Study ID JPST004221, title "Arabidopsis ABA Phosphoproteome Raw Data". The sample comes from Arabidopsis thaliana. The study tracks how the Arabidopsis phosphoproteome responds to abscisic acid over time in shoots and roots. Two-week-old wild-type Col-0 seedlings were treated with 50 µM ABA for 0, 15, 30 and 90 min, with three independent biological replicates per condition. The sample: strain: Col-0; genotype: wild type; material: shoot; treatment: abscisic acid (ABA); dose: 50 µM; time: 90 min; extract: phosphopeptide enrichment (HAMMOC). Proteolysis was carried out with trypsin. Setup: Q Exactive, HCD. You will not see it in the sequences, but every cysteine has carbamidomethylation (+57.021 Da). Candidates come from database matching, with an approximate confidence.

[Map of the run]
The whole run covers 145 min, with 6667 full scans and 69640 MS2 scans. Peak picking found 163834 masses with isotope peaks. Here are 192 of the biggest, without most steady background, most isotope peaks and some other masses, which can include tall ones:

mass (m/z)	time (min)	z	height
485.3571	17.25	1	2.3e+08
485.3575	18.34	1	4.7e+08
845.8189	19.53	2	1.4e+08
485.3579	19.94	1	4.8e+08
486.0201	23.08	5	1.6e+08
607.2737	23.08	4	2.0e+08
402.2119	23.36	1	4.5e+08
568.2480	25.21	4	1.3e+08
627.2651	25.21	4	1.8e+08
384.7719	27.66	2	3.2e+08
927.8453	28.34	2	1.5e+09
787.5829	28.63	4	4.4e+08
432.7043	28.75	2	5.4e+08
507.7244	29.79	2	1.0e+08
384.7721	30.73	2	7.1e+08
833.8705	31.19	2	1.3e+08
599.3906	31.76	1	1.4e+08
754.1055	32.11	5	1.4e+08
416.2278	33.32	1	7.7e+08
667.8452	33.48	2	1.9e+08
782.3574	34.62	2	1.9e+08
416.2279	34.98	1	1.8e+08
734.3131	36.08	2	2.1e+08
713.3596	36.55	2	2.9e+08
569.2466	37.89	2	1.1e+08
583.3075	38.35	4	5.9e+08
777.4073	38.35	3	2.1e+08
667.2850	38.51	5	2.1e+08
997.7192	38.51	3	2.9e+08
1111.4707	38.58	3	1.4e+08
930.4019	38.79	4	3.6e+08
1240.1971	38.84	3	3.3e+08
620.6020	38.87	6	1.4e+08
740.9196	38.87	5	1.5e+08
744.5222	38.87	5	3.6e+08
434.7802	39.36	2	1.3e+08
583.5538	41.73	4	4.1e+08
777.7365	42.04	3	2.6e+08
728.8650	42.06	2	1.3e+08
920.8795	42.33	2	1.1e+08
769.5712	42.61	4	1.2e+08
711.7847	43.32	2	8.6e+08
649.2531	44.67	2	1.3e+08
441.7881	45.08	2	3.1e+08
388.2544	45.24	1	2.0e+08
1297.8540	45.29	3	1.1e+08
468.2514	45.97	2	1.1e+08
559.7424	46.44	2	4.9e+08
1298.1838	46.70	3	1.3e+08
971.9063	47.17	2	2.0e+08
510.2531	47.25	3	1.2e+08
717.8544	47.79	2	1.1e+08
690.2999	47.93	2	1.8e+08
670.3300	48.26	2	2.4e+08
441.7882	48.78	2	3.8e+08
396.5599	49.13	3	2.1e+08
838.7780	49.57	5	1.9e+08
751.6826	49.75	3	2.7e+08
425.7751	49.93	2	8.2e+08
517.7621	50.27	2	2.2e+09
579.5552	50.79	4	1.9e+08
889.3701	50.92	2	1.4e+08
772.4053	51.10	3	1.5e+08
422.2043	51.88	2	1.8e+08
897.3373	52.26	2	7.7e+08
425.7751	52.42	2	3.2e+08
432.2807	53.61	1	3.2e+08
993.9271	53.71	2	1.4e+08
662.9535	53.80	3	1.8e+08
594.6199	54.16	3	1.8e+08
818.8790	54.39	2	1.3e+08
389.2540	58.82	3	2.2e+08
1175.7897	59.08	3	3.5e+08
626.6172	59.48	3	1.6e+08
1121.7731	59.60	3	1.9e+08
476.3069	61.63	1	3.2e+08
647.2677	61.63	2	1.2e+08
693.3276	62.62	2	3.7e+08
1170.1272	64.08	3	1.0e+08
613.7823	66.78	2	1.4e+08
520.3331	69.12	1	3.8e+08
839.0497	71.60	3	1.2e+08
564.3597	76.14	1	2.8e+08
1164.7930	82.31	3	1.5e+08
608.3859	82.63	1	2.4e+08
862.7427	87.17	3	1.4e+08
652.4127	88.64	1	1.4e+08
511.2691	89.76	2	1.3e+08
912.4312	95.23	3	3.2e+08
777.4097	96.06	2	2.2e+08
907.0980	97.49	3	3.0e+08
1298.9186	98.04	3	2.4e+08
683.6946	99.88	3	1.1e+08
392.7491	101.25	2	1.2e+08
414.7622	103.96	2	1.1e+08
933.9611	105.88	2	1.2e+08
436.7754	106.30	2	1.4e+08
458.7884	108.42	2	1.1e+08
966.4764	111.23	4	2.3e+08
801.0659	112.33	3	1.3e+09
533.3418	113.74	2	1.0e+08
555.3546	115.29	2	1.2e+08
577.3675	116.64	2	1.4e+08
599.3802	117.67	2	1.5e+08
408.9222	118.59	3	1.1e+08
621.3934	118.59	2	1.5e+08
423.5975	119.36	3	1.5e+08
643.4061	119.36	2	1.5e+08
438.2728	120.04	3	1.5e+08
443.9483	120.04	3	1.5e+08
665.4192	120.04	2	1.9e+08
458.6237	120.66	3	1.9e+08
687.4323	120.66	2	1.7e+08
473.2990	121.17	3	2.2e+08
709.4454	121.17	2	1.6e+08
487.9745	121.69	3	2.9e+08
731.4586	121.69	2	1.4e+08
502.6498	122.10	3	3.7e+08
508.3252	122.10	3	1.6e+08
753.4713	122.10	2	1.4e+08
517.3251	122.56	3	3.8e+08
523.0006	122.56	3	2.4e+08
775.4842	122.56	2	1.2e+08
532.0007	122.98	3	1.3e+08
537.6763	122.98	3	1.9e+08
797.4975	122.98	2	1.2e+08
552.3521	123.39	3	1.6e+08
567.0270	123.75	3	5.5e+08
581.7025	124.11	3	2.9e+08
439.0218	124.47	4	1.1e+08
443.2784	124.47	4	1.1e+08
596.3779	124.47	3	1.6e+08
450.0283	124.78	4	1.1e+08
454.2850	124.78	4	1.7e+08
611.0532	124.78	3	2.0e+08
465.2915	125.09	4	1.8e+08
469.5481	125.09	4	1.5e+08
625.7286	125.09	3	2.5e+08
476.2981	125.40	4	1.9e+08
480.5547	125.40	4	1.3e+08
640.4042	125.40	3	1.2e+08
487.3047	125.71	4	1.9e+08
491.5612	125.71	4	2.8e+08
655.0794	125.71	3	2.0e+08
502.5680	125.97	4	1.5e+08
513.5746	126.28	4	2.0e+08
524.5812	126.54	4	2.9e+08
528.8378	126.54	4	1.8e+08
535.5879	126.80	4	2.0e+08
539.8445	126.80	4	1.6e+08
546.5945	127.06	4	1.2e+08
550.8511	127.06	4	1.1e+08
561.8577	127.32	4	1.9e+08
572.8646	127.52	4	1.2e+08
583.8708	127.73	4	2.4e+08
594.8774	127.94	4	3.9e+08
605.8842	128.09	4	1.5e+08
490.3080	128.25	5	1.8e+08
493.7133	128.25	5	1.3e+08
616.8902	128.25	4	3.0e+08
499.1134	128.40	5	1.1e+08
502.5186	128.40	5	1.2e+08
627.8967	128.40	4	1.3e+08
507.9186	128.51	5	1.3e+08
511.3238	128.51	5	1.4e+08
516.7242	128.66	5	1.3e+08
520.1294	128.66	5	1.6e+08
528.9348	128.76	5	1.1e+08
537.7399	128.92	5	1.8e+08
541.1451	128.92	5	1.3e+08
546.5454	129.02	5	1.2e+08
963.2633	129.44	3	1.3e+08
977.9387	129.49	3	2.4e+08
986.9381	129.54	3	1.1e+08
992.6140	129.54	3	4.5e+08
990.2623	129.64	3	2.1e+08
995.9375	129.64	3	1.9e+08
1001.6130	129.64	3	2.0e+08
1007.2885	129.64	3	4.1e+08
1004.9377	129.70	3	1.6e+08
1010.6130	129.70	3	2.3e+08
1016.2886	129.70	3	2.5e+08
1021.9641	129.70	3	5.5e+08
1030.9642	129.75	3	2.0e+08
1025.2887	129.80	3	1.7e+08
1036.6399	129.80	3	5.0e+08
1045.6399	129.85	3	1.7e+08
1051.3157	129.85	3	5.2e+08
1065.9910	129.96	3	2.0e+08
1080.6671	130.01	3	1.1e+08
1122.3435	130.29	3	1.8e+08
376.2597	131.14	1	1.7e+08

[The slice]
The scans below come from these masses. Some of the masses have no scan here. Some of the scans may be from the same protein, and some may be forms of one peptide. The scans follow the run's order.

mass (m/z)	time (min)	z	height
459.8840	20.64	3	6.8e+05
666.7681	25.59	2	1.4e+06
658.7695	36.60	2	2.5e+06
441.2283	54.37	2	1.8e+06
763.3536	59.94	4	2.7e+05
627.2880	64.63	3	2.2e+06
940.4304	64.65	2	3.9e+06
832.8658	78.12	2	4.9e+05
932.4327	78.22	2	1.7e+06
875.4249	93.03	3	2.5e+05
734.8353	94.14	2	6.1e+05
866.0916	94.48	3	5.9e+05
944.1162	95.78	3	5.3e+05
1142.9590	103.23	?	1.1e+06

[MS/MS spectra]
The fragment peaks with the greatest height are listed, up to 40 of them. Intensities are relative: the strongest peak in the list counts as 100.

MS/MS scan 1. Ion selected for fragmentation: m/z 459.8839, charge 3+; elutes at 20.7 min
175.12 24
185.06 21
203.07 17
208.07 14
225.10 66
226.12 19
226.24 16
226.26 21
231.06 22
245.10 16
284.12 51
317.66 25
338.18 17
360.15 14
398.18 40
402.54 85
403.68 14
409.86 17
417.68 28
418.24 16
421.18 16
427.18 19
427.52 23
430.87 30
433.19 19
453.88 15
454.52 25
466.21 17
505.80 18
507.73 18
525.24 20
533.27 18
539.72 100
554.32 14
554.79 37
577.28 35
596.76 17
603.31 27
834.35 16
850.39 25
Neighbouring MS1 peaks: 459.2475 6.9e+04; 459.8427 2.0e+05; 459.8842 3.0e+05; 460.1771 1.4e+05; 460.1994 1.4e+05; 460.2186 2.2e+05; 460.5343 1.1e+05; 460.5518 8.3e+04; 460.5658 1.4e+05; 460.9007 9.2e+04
Top candidate: SHIW[Trp->Kynurenin]TDTDKDR
Match confidence: 90%
Source protein: Glutamate--cysteine ligase, chloroplastic (GSH1, P46309)
Labelled peaks:
175.12 24 y1
185.06 21 unassigned
203.07 17 unassigned
208.07 14 unassigned
225.10 66 b2
226.12 19 unassigned
226.24 16 unassigned
226.26 21 unassigned
231.06 22 unassigned
245.10 16 unassigned
284.12 51 unassigned
317.66 25 y5++
338.18 17 b3
360.15 14 unassigned
398.18 40 unassigned
402.54 85 unassigned
403.68 14 unassigned
409.86 17 unassigned
417.68 28 unassigned
418.24 16 y3
421.18 16 unassigned
427.18 19 unassigned
427.52 23 unassigned
430.87 30 y10+++
433.19 19 unassigned
453.88 15 p-H2O+++
454.52 25 unassigned
466.21 17 unassigned
505.80 18 unassigned
507.73 18 unassigned
525.24 20 unassigned
533.27 18 y4
539.72 100 unassigned
554.32 14 unassigned
554.79 37 unassigned
577.28 35 y9++
596.76 17 unassigned
603.31 27 unassigned
834.35 16 unassigned
850.39 25 y7

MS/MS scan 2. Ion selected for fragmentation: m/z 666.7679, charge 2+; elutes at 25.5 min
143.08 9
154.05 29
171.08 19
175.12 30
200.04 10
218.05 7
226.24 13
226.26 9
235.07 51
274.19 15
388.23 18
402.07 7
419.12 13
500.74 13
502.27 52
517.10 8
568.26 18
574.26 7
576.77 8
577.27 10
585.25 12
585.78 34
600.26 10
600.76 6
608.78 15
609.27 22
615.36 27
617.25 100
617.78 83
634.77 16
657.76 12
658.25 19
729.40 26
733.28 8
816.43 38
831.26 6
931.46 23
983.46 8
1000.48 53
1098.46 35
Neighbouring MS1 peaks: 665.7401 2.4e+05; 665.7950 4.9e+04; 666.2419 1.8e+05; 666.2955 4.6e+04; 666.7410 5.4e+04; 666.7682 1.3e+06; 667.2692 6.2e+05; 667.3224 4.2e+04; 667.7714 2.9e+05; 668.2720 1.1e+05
Top candidate: SM[Oxidation]S[Phospho]DSNLNNVR
Match confidence: 99%
Source protein: Uncharacterized protein (MIK19.5, F4K940)
Labelled peaks:
143.08 9 unassigned
154.05 29 unassigned
171.08 19 b2-CH4SO
175.12 30 y1
200.04 10 unassigned
218.05 7 unassigned
226.24 13 unassigned
226.26 9 unassigned
235.07 51 b2
274.19 15 y2
388.23 18 y3
402.07 7 b3
419.12 13 b4-H3PO4
500.74 13 y9-H3PO4++
502.27 52 y4
517.10 8 b4
568.26 18 unassigned
574.26 7 y10-H3PO4++
576.77 8 unassigned
577.27 10 unassigned
585.25 12 unassigned
585.78 34 unassigned
600.26 10 unassigned
600.76 6 unassigned
608.78 15 unassigned
609.27 22 unassigned
615.36 27 y5
617.25 100 unassigned
617.78 83 p-H3PO4++
634.77 16 p-CH4SO++
657.76 12 p-H2O++
658.25 19 p-NH3++
729.40 26 y6
733.28 8 b7-H3PO4
816.43 38 y7
831.26 6 b7
931.46 23 y8
983.46 8 unassigned
1000.48 53 y9-H3PO4
1098.46 35 y9

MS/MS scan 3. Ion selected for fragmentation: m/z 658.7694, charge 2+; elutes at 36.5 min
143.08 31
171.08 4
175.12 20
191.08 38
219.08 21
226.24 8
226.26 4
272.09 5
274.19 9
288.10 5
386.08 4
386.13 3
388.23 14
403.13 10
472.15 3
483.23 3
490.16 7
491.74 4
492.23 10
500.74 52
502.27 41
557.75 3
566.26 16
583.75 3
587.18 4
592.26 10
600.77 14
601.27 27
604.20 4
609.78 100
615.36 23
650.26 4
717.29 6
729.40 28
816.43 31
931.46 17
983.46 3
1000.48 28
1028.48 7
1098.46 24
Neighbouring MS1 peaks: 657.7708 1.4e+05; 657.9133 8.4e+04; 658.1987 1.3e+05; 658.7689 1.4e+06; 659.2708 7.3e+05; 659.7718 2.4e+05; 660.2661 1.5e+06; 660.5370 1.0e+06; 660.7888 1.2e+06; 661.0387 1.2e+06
Against scan 2, the neutral mass is about 16.00 Da lighter. Recurring here: that scan's y2, y3, y4, y5, y6, y7, y8 and y9. Shifted by that mass: that scan's b2 to 219.08, b3 to 386.08.
Top candidate: SMS[Phospho]DSNLNNVR
Match confidence: 99%
Source protein: Uncharacterized protein (MIK19.5, F4K940)
Labelled peaks:
143.08 31 unassigned
171.08 4 unassigned
175.12 20 y1
191.08 38 a2
219.08 21 b2
226.24 8 unassigned
226.26 4 unassigned
272.09 5 unassigned
274.19 9 y2
288.10 5 b3-H3PO4
386.08 4 b3
386.13 3 unassigned
388.23 14 y3
403.13 10 b4-H3PO4
472.15 3 unassigned
483.23 3 unassigned
490.16 7 b5-H3PO4
491.74 4 unassigned
492.23 10 unassigned
500.74 52 y9-H3PO4++
502.27 41 y4
557.75 3 unassigned
566.26 16 y10-H3PO4++
583.75 3 unassigned
587.18 4 unassigned
592.26 10 unassigned
600.77 14 unassigned
601.27 27 unassigned
604.20 4 b6-H3PO4
609.78 100 p-H3PO4++
615.36 23 y5
650.26 4 p-NH3++
717.29 6 b7-H3PO4
729.40 28 y6
816.43 31 y7
931.46 17 y8
983.46 3 unassigned
1000.48 28 y9-H3PO4
1028.48 7 unassigned
1098.46 24 y9

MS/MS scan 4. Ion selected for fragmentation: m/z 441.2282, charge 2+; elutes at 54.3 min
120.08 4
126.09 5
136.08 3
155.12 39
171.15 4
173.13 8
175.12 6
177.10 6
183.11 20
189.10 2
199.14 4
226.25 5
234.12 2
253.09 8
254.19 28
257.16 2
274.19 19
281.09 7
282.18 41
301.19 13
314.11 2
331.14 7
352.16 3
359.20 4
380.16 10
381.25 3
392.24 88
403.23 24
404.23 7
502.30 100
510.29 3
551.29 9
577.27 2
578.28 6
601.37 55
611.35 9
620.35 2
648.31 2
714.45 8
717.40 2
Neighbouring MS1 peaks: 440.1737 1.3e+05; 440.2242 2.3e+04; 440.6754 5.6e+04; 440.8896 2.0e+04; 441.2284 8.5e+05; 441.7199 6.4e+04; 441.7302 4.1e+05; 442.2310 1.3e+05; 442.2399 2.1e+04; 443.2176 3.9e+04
Top candidate: S[Phospho]LVVEVR
Match confidence: 99%
Source protein: Uncharacterized protein (MIK19.5, F4K940)
Labelled peaks:
120.08 4 unassigned
126.09 5 unassigned
136.08 3 unassigned
155.12 39 unassigned
171.15 4 internal VV-CO
173.13 8 unassigned
175.12 6 y1
177.10 6 unassigned
183.11 20 b2-H3PO4
189.10 2 unassigned
199.14 4 internal VV
226.25 5 unassigned
234.12 2 unassigned
253.09 8 a2
254.19 28 unassigned
257.16 2 y2-NH3
274.19 19 y2
281.09 7 b2
282.18 41 b3-H3PO4
301.19 13 y5++
314.11 2 unassigned
331.14 7 unassigned
352.16 3 a3
359.20 4 unassigned
380.16 10 b3
381.25 3 b4-H3PO4
392.24 88 p-H3PO4++
403.23 24 y3
404.23 7 unassigned
502.30 100 y4
510.29 3 b5-H3PO4
551.29 9 unassigned
577.27 2 unassigned
578.28 6 unassigned
601.37 55 y5
611.35 9 unassigned
620.35 2 unassigned
648.31 2 unassigned
714.45 8 y6
717.40 2 unassigned

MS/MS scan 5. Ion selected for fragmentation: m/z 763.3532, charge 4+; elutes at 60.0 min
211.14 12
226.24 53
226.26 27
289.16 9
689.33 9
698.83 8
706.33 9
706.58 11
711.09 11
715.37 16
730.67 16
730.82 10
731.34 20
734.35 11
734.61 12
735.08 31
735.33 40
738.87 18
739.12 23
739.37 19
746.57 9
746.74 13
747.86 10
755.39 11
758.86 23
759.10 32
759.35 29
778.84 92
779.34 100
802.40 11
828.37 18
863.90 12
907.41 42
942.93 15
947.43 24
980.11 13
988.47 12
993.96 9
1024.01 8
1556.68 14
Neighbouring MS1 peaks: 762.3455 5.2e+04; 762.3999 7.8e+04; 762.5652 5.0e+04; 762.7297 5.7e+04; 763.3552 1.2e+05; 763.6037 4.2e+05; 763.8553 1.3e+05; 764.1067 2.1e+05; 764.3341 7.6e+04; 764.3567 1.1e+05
Top candidate: LPTS[Phospho]SSGKLNTASAVPCSSHDASPISENR
Match confidence: 25%
Close rivals: LPTSS[Phospho]SGKLNTASAVPCSSHDASPISENR 25%; LPTSSS[Phospho]GKLNTASAVPCSSHDASPISENR 20%; LPT[Phospho]SSSGKLNTASAVPCSSHDASPISENR 10%
The doubt is over which residue is modified.
Source protein: phosphoribosylaminoimidazole carboxylase (At2g37690, O80937)
Labelled peaks for the first candidate:
211.14 12 b2
226.24 53 unassigned
226.26 27 unassigned
289.16 9 y2
689.33 9 b14-H2O++
698.83 8 unassigned
706.33 9 unassigned
706.58 11 unassigned
711.09 11 unassigned
715.37 16 y6
730.67 16 unassigned
730.82 10 unassigned
731.34 20 unassigned
734.35 11 unassigned
734.61 12 unassigned
735.08 31 y28++++
735.33 40 y28++++ isotope
738.87 18 unassigned
739.12 23 unassigned
739.37 19 unassigned
746.57 9 unassigned
746.74 13 unassigned
747.86 10 b15++
755.39 11 unassigned
758.86 23 p-H2O++++
759.10 32 p-NH3++++
759.35 29 p-NH3++++ isotope
778.84 92 y14++
779.34 100 b23+++
802.40 11 y7
828.37 18 y15++
863.90 12 y16++
907.41 42 y17++
942.93 15 y18++
947.43 24 y27+++
980.11 13 unassigned
988.47 12 y9
993.96 9 unassigned
1024.01 8 unassigned
1556.68 14 y14

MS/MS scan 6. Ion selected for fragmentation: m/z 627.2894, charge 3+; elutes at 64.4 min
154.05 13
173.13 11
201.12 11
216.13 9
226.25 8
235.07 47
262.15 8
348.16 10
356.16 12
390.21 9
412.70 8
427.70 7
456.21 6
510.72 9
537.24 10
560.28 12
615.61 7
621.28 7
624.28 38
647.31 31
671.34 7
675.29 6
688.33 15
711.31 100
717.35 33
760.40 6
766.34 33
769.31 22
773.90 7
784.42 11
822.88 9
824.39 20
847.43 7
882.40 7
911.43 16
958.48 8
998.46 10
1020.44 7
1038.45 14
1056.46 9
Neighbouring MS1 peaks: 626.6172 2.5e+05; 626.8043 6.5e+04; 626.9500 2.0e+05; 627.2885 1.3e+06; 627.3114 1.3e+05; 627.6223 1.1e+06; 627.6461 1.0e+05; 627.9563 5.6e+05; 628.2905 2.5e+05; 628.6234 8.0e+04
Top candidate: SKS[Phospho]IASDLSSLSSM[Oxidation]QSR
Match confidence: 55%
Close rivals: SKSIAS[Phospho]DLSSLSSM[Oxidation]QSR 35%
The doubt is over which residue is modified.
Source protein: Uncharacterized protein (MIK19.5, F4K940)
Labelled peaks for the first candidate:
154.05 13 unassigned
173.13 11 internal LS-CO
201.12 11 internal LS
216.13 9 b2
226.25 8 unassigned
235.07 47 internal SM[Oxidation]
262.15 8 y2
348.16 10 unassigned
356.16 12 y6++
390.21 9 y3
412.70 8 y7++
427.70 7 unassigned
456.21 6 y8++
510.72 9 unassigned
537.24 10 y4
560.28 12 y5-CH4SO
615.61 7 unassigned
621.28 7 p-H2O+++
624.28 38 y5
647.31 31 y6-CH4SO
671.34 7 b7-H3PO4
675.29 6 unassigned
688.33 15 unassigned
711.31 100 y6
717.35 33 unassigned
760.40 6 y7-CH4SO
766.34 33 unassigned
769.31 22 b7
773.90 7 unassigned
784.42 11 b8-H3PO4
822.88 9 unassigned
824.39 20 y7
847.43 7 y8-CH4SO
882.40 7 b8
911.43 16 y8
958.48 8 b10-H3PO4
998.46 10 y9
1020.44 7 unassigned
1038.45 14 b10-H2O
1056.46 9 b10

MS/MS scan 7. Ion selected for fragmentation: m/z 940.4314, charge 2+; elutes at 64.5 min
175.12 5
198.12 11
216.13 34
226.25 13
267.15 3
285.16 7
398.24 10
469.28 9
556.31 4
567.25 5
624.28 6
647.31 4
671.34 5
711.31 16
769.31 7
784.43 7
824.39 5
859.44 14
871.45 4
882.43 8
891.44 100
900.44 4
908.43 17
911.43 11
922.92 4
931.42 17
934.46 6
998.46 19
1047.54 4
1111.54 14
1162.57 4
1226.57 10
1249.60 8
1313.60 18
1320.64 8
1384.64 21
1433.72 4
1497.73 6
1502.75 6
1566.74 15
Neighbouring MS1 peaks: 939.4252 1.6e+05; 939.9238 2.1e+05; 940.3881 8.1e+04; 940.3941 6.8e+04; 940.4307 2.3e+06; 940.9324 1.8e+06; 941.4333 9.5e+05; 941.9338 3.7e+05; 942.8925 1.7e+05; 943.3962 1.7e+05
Top candidate: SKS[Phospho]IASDLSSLSSM[Oxidation]QSR
Match confidence: 98%
Source protein: Uncharacterized protein (MIK19.5, F4K940)
Labelled peaks:
175.12 5 y1
198.12 11 b2-H2O
216.13 34 b2
226.25 13 unassigned
267.15 3 unassigned
285.16 7 b3-H3PO4
398.24 10 b4-H3PO4
469.28 9 b5-H3PO4
556.31 4 b6-H3PO4
567.25 5 b5
624.28 6 y5
647.31 4 y6-CH4SO
671.34 5 b7-H3PO4
711.31 16 y6
769.31 7 b7
784.43 7 b8-H3PO4
824.39 5 y7
859.44 14 unassigned
871.45 4 b9-H3PO4
882.43 8 unassigned
891.44 100 p-H3PO4++
900.44 4 unassigned
908.43 17 p-CH4SO++
911.43 11 y8
922.92 4 unassigned
931.42 17 p-H2O++
934.46 6 y9-CH4SO
998.46 19 y9
1047.54 4 y10-CH4SO
1111.54 14 y10
1162.57 4 y11-CH4SO
1226.57 10 y11
1249.60 8 y12-CH4SO
1313.60 18 y12
1320.64 8 y13-CH4SO
1384.64 21 y13
1433.72 4 y14-CH4SO
1497.73 6 y14
1502.75 6 unassigned
1566.74 15 y15-H3PO4

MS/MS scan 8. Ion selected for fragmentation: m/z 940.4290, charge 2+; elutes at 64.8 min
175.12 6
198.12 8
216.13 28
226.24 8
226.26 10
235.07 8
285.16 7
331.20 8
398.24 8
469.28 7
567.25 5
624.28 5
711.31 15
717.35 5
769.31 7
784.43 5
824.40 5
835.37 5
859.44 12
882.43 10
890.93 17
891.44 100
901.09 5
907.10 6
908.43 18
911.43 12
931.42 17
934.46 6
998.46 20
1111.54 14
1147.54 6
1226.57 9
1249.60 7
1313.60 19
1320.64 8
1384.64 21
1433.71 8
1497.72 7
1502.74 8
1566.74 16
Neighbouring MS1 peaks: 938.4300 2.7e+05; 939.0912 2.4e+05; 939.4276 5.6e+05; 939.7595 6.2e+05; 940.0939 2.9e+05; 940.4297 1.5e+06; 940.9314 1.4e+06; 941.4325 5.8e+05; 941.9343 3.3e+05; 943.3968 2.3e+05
The same precursor as scan 7 and at about the same time. The peaks in common include scan 7's y7, y8, y9, y10, y11, y12, y13 and y14.
Top candidate: SKS[Phospho]IASDLSSLSSM[Oxidation]QSR
Match confidence: 98%
Source protein: Uncharacterized protein (MIK19.5, F4K940)
Labelled peaks:
175.12 6 y1
198.12 8 b2-H2O
216.13 28 b2
226.24 8 unassigned
226.26 10 unassigned
235.07 8 internal SM[Oxidation]
285.16 7 b3-H3PO4
331.20 8 unassigned
398.24 8 b4-H3PO4
469.28 7 b5-H3PO4
567.25 5 b5
624.28 5 y5
711.31 15 y6
717.35 5 unassigned
769.31 7 b7
784.43 5 unassigned
824.40 5 y7
835.37 5 unassigned
859.44 12 unassigned
882.43 10 unassigned
890.93 17 unassigned
891.44 100 p-H3PO4++
901.09 5 unassigned
907.10 6 unassigned
908.43 18 p-CH4SO++
911.43 12 y8
931.42 17 p-H2O++
934.46 6 y9-CH4SO
998.46 20 y9
1111.54 14 y10
1147.54 6 unassigned
1226.57 9 y11
1249.60 7 y12-CH4SO
1313.60 19 y12
1320.64 8 y13-CH4SO
1384.64 21 y13
1433.71 8 y14-CH4SO
1497.72 7 y14
1502.74 8 unassigned
1566.74 16 y15-H3PO4

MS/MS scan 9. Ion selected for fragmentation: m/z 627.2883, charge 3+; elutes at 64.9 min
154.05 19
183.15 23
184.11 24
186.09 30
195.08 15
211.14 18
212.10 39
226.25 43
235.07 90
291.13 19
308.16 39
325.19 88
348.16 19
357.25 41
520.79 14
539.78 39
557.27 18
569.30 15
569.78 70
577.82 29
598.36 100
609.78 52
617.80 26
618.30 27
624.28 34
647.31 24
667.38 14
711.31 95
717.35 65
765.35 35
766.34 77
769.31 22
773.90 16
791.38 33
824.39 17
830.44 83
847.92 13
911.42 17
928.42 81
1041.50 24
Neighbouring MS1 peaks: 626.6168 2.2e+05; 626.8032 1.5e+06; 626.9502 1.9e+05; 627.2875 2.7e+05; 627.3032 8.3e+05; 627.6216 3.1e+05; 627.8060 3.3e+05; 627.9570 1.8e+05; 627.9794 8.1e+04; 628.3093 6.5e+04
Top candidate: SKS[Phospho]IASDLSSLSSM[Oxidation]QSR
Match confidence: 30%
Close rivals: S[Phospho]KSIASDLSSLSSM[Oxidation]QSR 30%; SKSIAS[Phospho]DLSSLSSM[Oxidation]QSR 25%
The doubt is over which residue is modified.
Source protein: Uncharacterized protein (MIK19.5, F4K940)
Labelled peaks for the first candidate:
154.05 19 unassigned
183.15 23 unassigned
184.11 24 unassigned
186.09 30 unassigned
195.08 15 unassigned
211.14 18 unassigned
212.10 39 unassigned
226.25 43 unassigned
235.07 90 unassigned
291.13 19 unassigned
308.16 39 unassigned
325.19 88 unassigned
348.16 19 unassigned
357.25 41 unassigned
520.79 14 unassigned
539.78 39 unassigned
557.27 18 unassigned
569.30 15 unassigned
569.78 70 unassigned
577.82 29 unassigned
598.36 100 unassigned
609.78 52 unassigned
617.80 26 unassigned
618.30 27 unassigned
624.28 34 y5
647.31 24 y6-CH4SO
667.38 14 unassigned
711.31 95 y6
717.35 65 unassigned
765.35 35 unassigned
766.34 77 unassigned
769.31 22 b7
773.90 16 unassigned
791.38 33 unassigned
824.39 17 y7
830.44 83 unassigned
847.92 13 y16-H3PO4++
911.42 17 y8
928.42 81 unassigned
1041.50 24 unassigned

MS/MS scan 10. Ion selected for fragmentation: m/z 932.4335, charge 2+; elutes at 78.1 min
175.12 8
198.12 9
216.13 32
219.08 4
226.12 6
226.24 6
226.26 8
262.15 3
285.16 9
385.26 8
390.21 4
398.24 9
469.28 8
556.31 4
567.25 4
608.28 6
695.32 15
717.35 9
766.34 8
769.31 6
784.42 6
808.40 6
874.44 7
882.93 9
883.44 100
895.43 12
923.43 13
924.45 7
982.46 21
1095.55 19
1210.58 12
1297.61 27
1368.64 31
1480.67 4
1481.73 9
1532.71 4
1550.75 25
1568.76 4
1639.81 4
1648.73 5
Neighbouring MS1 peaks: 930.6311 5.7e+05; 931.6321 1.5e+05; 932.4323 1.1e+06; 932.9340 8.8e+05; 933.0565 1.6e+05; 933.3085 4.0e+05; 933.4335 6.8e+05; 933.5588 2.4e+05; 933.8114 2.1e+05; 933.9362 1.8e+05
Relative to scan 8, this peptide measures about 15.99 Da lighter. Shared peaks include that scan's b2, b5, b7 and y1. Shifted by that mass: that scan's y5 to 608.28, y6 to 695.32, y7 to 808.40, y8 to 895.43, y9 to 982.46.
Top candidate: SKS[Phospho]IASDLSSLSSMQSR
Match confidence: 95%
Source protein: Uncharacterized protein (MIK19.5, F4K940)
Labelled peaks:
175.12 8 y1
198.12 9 b2-H2O
216.13 32 b2
219.08 4 internal SM
226.12 6 unassigned
226.24 6 unassigned
226.26 8 unassigned
262.15 3 y2
285.16 9 b3-H3PO4
385.26 8 unassigned
390.21 4 y3
398.24 9 b4-H3PO4
469.28 8 b5-H3PO4
556.31 4 b6-H3PO4
567.25 4 b5
608.28 6 y5
695.32 15 y6
717.35 9 unassigned
766.34 8 unassigned
769.31 6 b7
784.42 6 b8-H3PO4
808.40 6 y7
874.44 7 unassigned
882.93 9 unassigned
883.44 100 p-H3PO4++
895.43 12 y8
923.43 13 p-H2O++
924.45 7 unassigned
982.46 21 y9
1095.55 19 y10
1210.58 12 y11
1297.61 27 y12
1368.64 31 y13
1480.67 4 unassigned
1481.73 9 y14
1532.71 4 unassigned
1550.75 25 y15-H3PO4
1568.76 4 unassigned
1639.81 4 unassigned
1648.73 5 y15

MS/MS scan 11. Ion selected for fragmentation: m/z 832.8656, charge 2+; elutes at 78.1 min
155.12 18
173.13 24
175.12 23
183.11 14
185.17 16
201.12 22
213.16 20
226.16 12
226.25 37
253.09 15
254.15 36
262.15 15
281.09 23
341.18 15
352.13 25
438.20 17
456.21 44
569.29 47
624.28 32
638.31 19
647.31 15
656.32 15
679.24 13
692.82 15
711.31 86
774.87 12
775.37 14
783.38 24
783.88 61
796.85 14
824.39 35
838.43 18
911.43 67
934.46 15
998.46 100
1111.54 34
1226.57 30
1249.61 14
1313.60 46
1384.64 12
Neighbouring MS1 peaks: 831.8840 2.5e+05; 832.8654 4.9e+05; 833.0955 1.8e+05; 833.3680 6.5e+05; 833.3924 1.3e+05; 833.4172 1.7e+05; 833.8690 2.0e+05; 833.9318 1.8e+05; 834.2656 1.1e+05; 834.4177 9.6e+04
Relative to scan 8, the neutral mass is about 215.13 Da lighter. The peaks in common include scan 8's y6, y7, y8, y9, y10, y11, y12 and y13. Moved by the same mass: scan 8's b5 to 352.13 (b3 here).
Top candidate: S[Phospho]IASDLSSLSSM[Oxidation]QSR
Match confidence: 99%
Source protein: Uncharacterized protein (MIK19.5, F4K940)
Labelled peaks:
155.12 18 unassigned
173.13 24 internal LS-CO
175.12 23 y1
183.11 14 b2-H3PO4
185.17 16 unassigned
201.12 22 internal LS
213.16 20 unassigned
226.16 12 unassigned
226.25 37 unassigned
253.09 15 a2
254.15 36 b3-H3PO4
262.15 15 y2
281.09 23 b2
341.18 15 b4-H3PO4
352.13 25 b3
438.20 17 unassigned
456.21 44 unassigned
569.29 47 b6-H3PO4
624.28 32 y5
638.31 19 unassigned
647.31 15 y6-CH4SO
656.32 15 b7-H3PO4
679.24 13 unassigned
692.82 15 y13++
711.31 86 y6
774.87 12 unassigned
775.37 14 unassigned
783.38 24 unassigned
783.88 61 p-H3PO4++
796.85 14 unassigned
824.39 35 y7
838.43 18 unassigned
911.43 67 y8
934.46 15 y9-CH4SO
998.46 100 y9
1111.54 34 y10
1226.57 30 y11
1249.61 14 y12-CH4SO
1313.60 46 y12
1384.64 12 y13

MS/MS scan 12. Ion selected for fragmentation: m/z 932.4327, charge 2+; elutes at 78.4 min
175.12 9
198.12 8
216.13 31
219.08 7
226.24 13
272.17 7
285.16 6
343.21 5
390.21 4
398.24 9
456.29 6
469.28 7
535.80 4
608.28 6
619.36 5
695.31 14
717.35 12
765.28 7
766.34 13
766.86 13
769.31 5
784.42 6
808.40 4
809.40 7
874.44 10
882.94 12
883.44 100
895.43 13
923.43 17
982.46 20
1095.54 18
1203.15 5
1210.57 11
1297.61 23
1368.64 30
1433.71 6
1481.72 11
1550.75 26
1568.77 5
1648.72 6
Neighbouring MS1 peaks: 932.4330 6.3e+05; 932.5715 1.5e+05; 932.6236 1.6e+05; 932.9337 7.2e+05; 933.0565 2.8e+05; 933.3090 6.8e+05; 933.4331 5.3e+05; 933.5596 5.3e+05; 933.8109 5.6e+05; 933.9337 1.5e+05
The same precursor as scan 10 and at about the same time. The peaks in common include scan 10's y8, y9, y10, y11, y12, y13, y14 and y15.
Top candidate: SKS[Phospho]IASDLSSLSSMQSR
Match confidence: 95%
Source protein: Uncharacterized protein (MIK19.5, F4K940)
Labelled peaks:
175.12 9 y1
198.12 8 b2-H2O
216.13 31 b2
219.08 7 internal SM
226.24 13 unassigned
272.17 7 unassigned
285.16 6 b3-H3PO4
343.21 5 unassigned
390.21 4 y3
398.24 9 b4-H3PO4
456.29 6 unassigned
469.28 7 b5-H3PO4
535.80 4 unassigned
608.28 6 y5
619.36 5 unassigned
695.31 14 y6
717.35 12 unassigned
765.28 7 unassigned
766.34 13 unassigned
766.86 13 unassigned
769.31 5 b7
784.42 6 b8-H3PO4
808.40 4 y7
809.40 7 unassigned
874.44 10 unassigned
882.94 12 unassigned
883.44 100 p-H3PO4++
895.43 13 y8
923.43 17 p-H2O++
982.46 20 y9
1095.54 18 y10
1203.15 5 unassigned
1210.57 11 y11
1297.61 23 y12
1368.64 30 y13
1433.71 6 unassigned
1481.72 11 y14
1550.75 26 y15-H3PO4
1568.77 5 unassigned
1648.72 6 y15

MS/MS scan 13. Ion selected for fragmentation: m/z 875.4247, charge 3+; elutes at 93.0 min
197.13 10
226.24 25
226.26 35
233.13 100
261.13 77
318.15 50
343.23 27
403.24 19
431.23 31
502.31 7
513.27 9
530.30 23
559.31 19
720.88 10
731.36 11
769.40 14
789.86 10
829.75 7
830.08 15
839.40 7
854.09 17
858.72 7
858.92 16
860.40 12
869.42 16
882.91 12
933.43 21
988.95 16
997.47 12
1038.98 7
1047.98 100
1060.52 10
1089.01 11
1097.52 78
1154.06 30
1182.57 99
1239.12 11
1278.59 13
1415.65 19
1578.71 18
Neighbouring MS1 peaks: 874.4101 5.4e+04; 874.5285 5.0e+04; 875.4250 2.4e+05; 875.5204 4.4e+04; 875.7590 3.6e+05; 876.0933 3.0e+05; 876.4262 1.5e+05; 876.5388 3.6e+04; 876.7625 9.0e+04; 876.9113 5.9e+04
Top candidate: M[Oxidation]LGLVTQTSVYHW[Dioxidation]SIEGDSEPVK
Match confidence: 90%
Source protein: Clathrin heavy chain 1 (CHC1, Q0WNJ6)
Labelled peaks:
197.13 10 b2-CH4SO
226.24 25 unassigned
226.26 35 unassigned
233.13 100 a2
261.13 77 b2
318.15 50 b3
343.23 27 y3
403.24 19 a4
431.23 31 b4
502.31 7 a5
513.27 9 unassigned
530.30 23 b5
559.31 19 y5
720.88 10 unassigned
731.36 11 y7
769.40 14 unassigned
789.86 10 y13++
829.75 7 unassigned
830.08 15 unassigned
839.40 7 y14++
854.09 17 p-CH4SO+++
858.72 7 unassigned
858.92 16 unassigned
860.40 12 y8
869.42 16 p-H2O+++
882.91 12 y15++
933.43 21 y16++
988.95 16 y17-NH3++
997.47 12 y17++
1038.98 7 y18-H2O++
1047.98 100 y18++
1060.52 10 y10
1089.01 11 y19-NH3++
1097.52 78 y19++
1154.06 30 y20++
1182.57 99 y21++
1239.12 11 y22++
1278.59 13 y11
1415.65 19 y12
1578.71 18 y13

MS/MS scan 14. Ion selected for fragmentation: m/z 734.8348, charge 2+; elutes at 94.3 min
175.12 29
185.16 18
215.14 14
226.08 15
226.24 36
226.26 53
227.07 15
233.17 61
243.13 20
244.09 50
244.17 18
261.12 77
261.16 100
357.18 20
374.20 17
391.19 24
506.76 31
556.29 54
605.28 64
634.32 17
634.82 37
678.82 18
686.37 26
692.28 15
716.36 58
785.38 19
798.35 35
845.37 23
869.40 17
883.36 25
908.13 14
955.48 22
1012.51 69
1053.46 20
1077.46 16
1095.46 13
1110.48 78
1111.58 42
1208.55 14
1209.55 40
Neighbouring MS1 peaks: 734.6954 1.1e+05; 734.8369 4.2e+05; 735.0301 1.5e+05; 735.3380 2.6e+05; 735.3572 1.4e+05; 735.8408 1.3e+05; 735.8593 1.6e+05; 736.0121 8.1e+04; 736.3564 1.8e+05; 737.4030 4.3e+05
Top candidate: LETEGWESYLNQ
Match confidence: 90%
Source protein: phosphoribosylaminoimidazole carboxylase (At2g37690, O80937)
Labelled peaks:
175.12 29 unassigned
185.16 18 unassigned
215.14 14 a2
226.08 15 unassigned
226.24 36 unassigned
226.26 53 unassigned
227.07 15 unassigned
233.17 61 unassigned
243.13 20 b2
244.09 50 y2-NH3
244.17 18 unassigned
261.12 77 y2
261.16 100 unassigned
357.18 20 y3-NH3
374.20 17 y3
391.19 24 unassigned
506.76 31 unassigned
556.29 54 unassigned
605.28 64 unassigned
634.32 17 unassigned
634.82 37 unassigned
678.82 18 unassigned
686.37 26 unassigned
692.28 15 unassigned
716.36 58 unassigned
785.38 19 unassigned
798.35 35 unassigned
845.37 23 b7
869.40 17 unassigned
883.36 25 unassigned
908.13 14 unassigned
955.48 22 unassigned
1012.51 69 unassigned
1053.46 20 unassigned
1077.46 16 b9-H2O
1095.46 13 b9
1110.48 78 unassigned
1111.58 42 unassigned
1208.55 14 b10
1209.55 40 unassigned

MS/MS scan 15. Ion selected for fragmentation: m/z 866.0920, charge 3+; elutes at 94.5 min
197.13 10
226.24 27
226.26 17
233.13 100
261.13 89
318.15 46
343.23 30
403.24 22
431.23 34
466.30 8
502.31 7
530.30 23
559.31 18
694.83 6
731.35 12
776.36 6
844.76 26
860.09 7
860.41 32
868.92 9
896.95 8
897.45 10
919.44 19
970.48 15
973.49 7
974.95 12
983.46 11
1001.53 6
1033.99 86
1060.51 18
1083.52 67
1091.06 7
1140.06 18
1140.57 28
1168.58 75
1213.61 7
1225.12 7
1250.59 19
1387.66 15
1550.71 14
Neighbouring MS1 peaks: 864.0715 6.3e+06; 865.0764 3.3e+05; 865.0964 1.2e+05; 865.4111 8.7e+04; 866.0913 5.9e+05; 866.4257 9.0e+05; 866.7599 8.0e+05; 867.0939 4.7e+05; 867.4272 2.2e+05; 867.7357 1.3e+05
Relative to scan 13, this peptide measures about 28.00 Da lighter. The peaks in common include scan 13's b2, b3, b4, b5, y3, y5, y7 and y10. Shifted by that mass, divided by the ion's charge: that scan's y11 to 1250.59, y12 to 1387.66, y13 to 1550.71, y15++ to 868.92, y16++ to 919.44.
Top candidate: M[Oxidation]LGLVTQTSVYHW[Trp->Kynurenin]SIEGDSEPVK
Match confidence: 90%
Source protein: Clathrin heavy chain 1 (CHC1, Q0WNJ6)
Labelled peaks:
197.13 10 b2-CH4SO
226.24 27 unassigned
226.26 17 unassigned
233.13 100 a2
261.13 89 b2
318.15 46 b3
343.23 30 y3
403.24 22 a4
431.23 34 b4
466.30 8 b5-CH4SO
502.31 7 a5
530.30 23 b5
559.31 18 y5
694.83 6 unassigned
731.35 12 y7
776.36 6 unassigned
844.76 26 p-CH4SO+++
860.09 7 p-H2O+++
860.41 32 unassigned
868.92 9 y15++
896.95 8 unassigned
897.45 10 unassigned
919.44 19 y16++
970.48 15 unassigned
973.49 7 y9
974.95 12 y17-NH3++
983.46 11 y17++
1001.53 6 unassigned
1033.99 86 y18++
1060.51 18 y10
1083.52 67 y19++
1091.06 7 unassigned
1140.06 18 y20++
1140.57 28 y20++ isotope
1168.58 75 y21++
1213.61 7 unassigned
1225.12 7 y22++
1250.59 19 y11
1387.66 15 y12
1550.71 14 y13

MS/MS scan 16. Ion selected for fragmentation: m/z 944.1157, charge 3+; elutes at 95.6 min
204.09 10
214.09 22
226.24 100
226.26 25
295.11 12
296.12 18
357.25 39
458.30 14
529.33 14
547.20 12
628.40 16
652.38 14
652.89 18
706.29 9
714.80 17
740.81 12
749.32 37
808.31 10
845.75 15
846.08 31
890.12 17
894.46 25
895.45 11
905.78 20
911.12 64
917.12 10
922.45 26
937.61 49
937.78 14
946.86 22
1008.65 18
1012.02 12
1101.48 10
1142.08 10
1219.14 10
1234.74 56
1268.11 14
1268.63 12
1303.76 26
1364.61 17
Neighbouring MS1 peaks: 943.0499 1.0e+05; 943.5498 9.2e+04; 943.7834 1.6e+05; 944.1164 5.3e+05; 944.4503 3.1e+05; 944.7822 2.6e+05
Top candidate: FM[Oxidation]HDNFSFSGNKS[Phospho]PEAPLVVATPLK selected as M+1
Match confidence: 98%
Source protein: Uncharacterized protein (C24_LOCUS13173, A0A5S9XDM0)
Labelled peaks:
204.09 10 unassigned
214.09 22 unassigned
226.24 100 unassigned
226.26 25 unassigned
295.11 12 b2
296.12 18 unassigned
357.25 39 y3
458.30 14 y4
529.33 14 y5
547.20 12 b4
628.40 16 y6
652.38 14 y13-H3PO4++
652.89 18 y13-H3PO4++ isotope
706.29 9 b12-NH3++
714.80 17 b12++
740.81 12 unassigned
749.32 37 b13-H3PO4++
808.31 10 b6
845.75 15 y23+++
846.08 31 y23+++ isotope
890.12 17 unassigned
894.46 25 y17++
895.45 11 unassigned
905.78 20 unassigned
911.12 64 p-H3PO4+++
917.12 10 unassigned
922.45 26 p-CH4SO+++
937.61 49 y9
937.78 14 p-H2O+++
946.86 22 b16++
1008.65 18 y10
1012.02 12 unassigned
1101.48 10 b19++
1142.08 10 y21++
1219.14 10 y23-H3PO4++
1234.74 56 y12
1268.11 14 y23++
1268.63 12 unassigned
1303.76 26 y13-H3PO4
1364.61 17 unassigned

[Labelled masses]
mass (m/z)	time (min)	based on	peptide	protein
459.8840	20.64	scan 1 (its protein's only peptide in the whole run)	SHIW[Trp->Kynurenin]TDTDKDR	GSH1 (rests on one peptide)
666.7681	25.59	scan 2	SM[Oxidation]S[Phospho]DSNLNNVR	MIK19.5
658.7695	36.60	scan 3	SMS[Phospho]DSNLNNVR	MIK19.5
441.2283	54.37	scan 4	S[Phospho]LVVEVR	MIK19.5
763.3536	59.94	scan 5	LPTS[Phospho]SSGKLNTASAVPCSSHDASPISENR (site uncertain)	phosphoribosylaminoimidazole carboxylase (O80937)
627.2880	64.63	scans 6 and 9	SKS[Phospho]IASDLSSLSSM[Oxidation]QSR (site uncertain)	MIK19.5
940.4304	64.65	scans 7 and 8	SKS[Phospho]IASDLSSLSSM[Oxidation]QSR	MIK19.5
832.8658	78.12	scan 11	S[Phospho]IASDLSSLSSM[Oxidation]QSR	MIK19.5
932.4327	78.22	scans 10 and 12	SKS[Phospho]IASDLSSLSSMQSR	MIK19.5
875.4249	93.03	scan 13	M[Oxidation]LGLVTQTSVYHW[Dioxidation]SIEGDSEPVK	CHC1
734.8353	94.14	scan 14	LETEGWESYLNQ	phosphoribosylaminoimidazole carboxylase (O80937)
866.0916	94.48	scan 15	M[Oxidation]LGLVTQTSVYHW[Trp->Kynurenin]SIEGDSEPVK	CHC1
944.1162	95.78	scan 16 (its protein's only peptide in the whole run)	FM[Oxidation]HDNFSFSGNKS[Phospho]PEAPLVVATPLK selected as M+1	Uncharacterized protein (A0A5S9XDM0) (rests on one peptide)
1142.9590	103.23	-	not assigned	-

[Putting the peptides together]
- Scans 2, 3, 4, 6, 7, 8, 9, 10, 11 and 12: 4 peptides of Uncharacterized protein (MIK19.5, F4K940). These scans cover residues 135-151, 296-306 and 413-419 of its 551 residues.
- Scans 5 and 14: 2 peptides of phosphoribosylaminoimidazole carboxylase (At2g37690, O80937). These scans cover residues 52-80 and 634-645 of its 645 residues.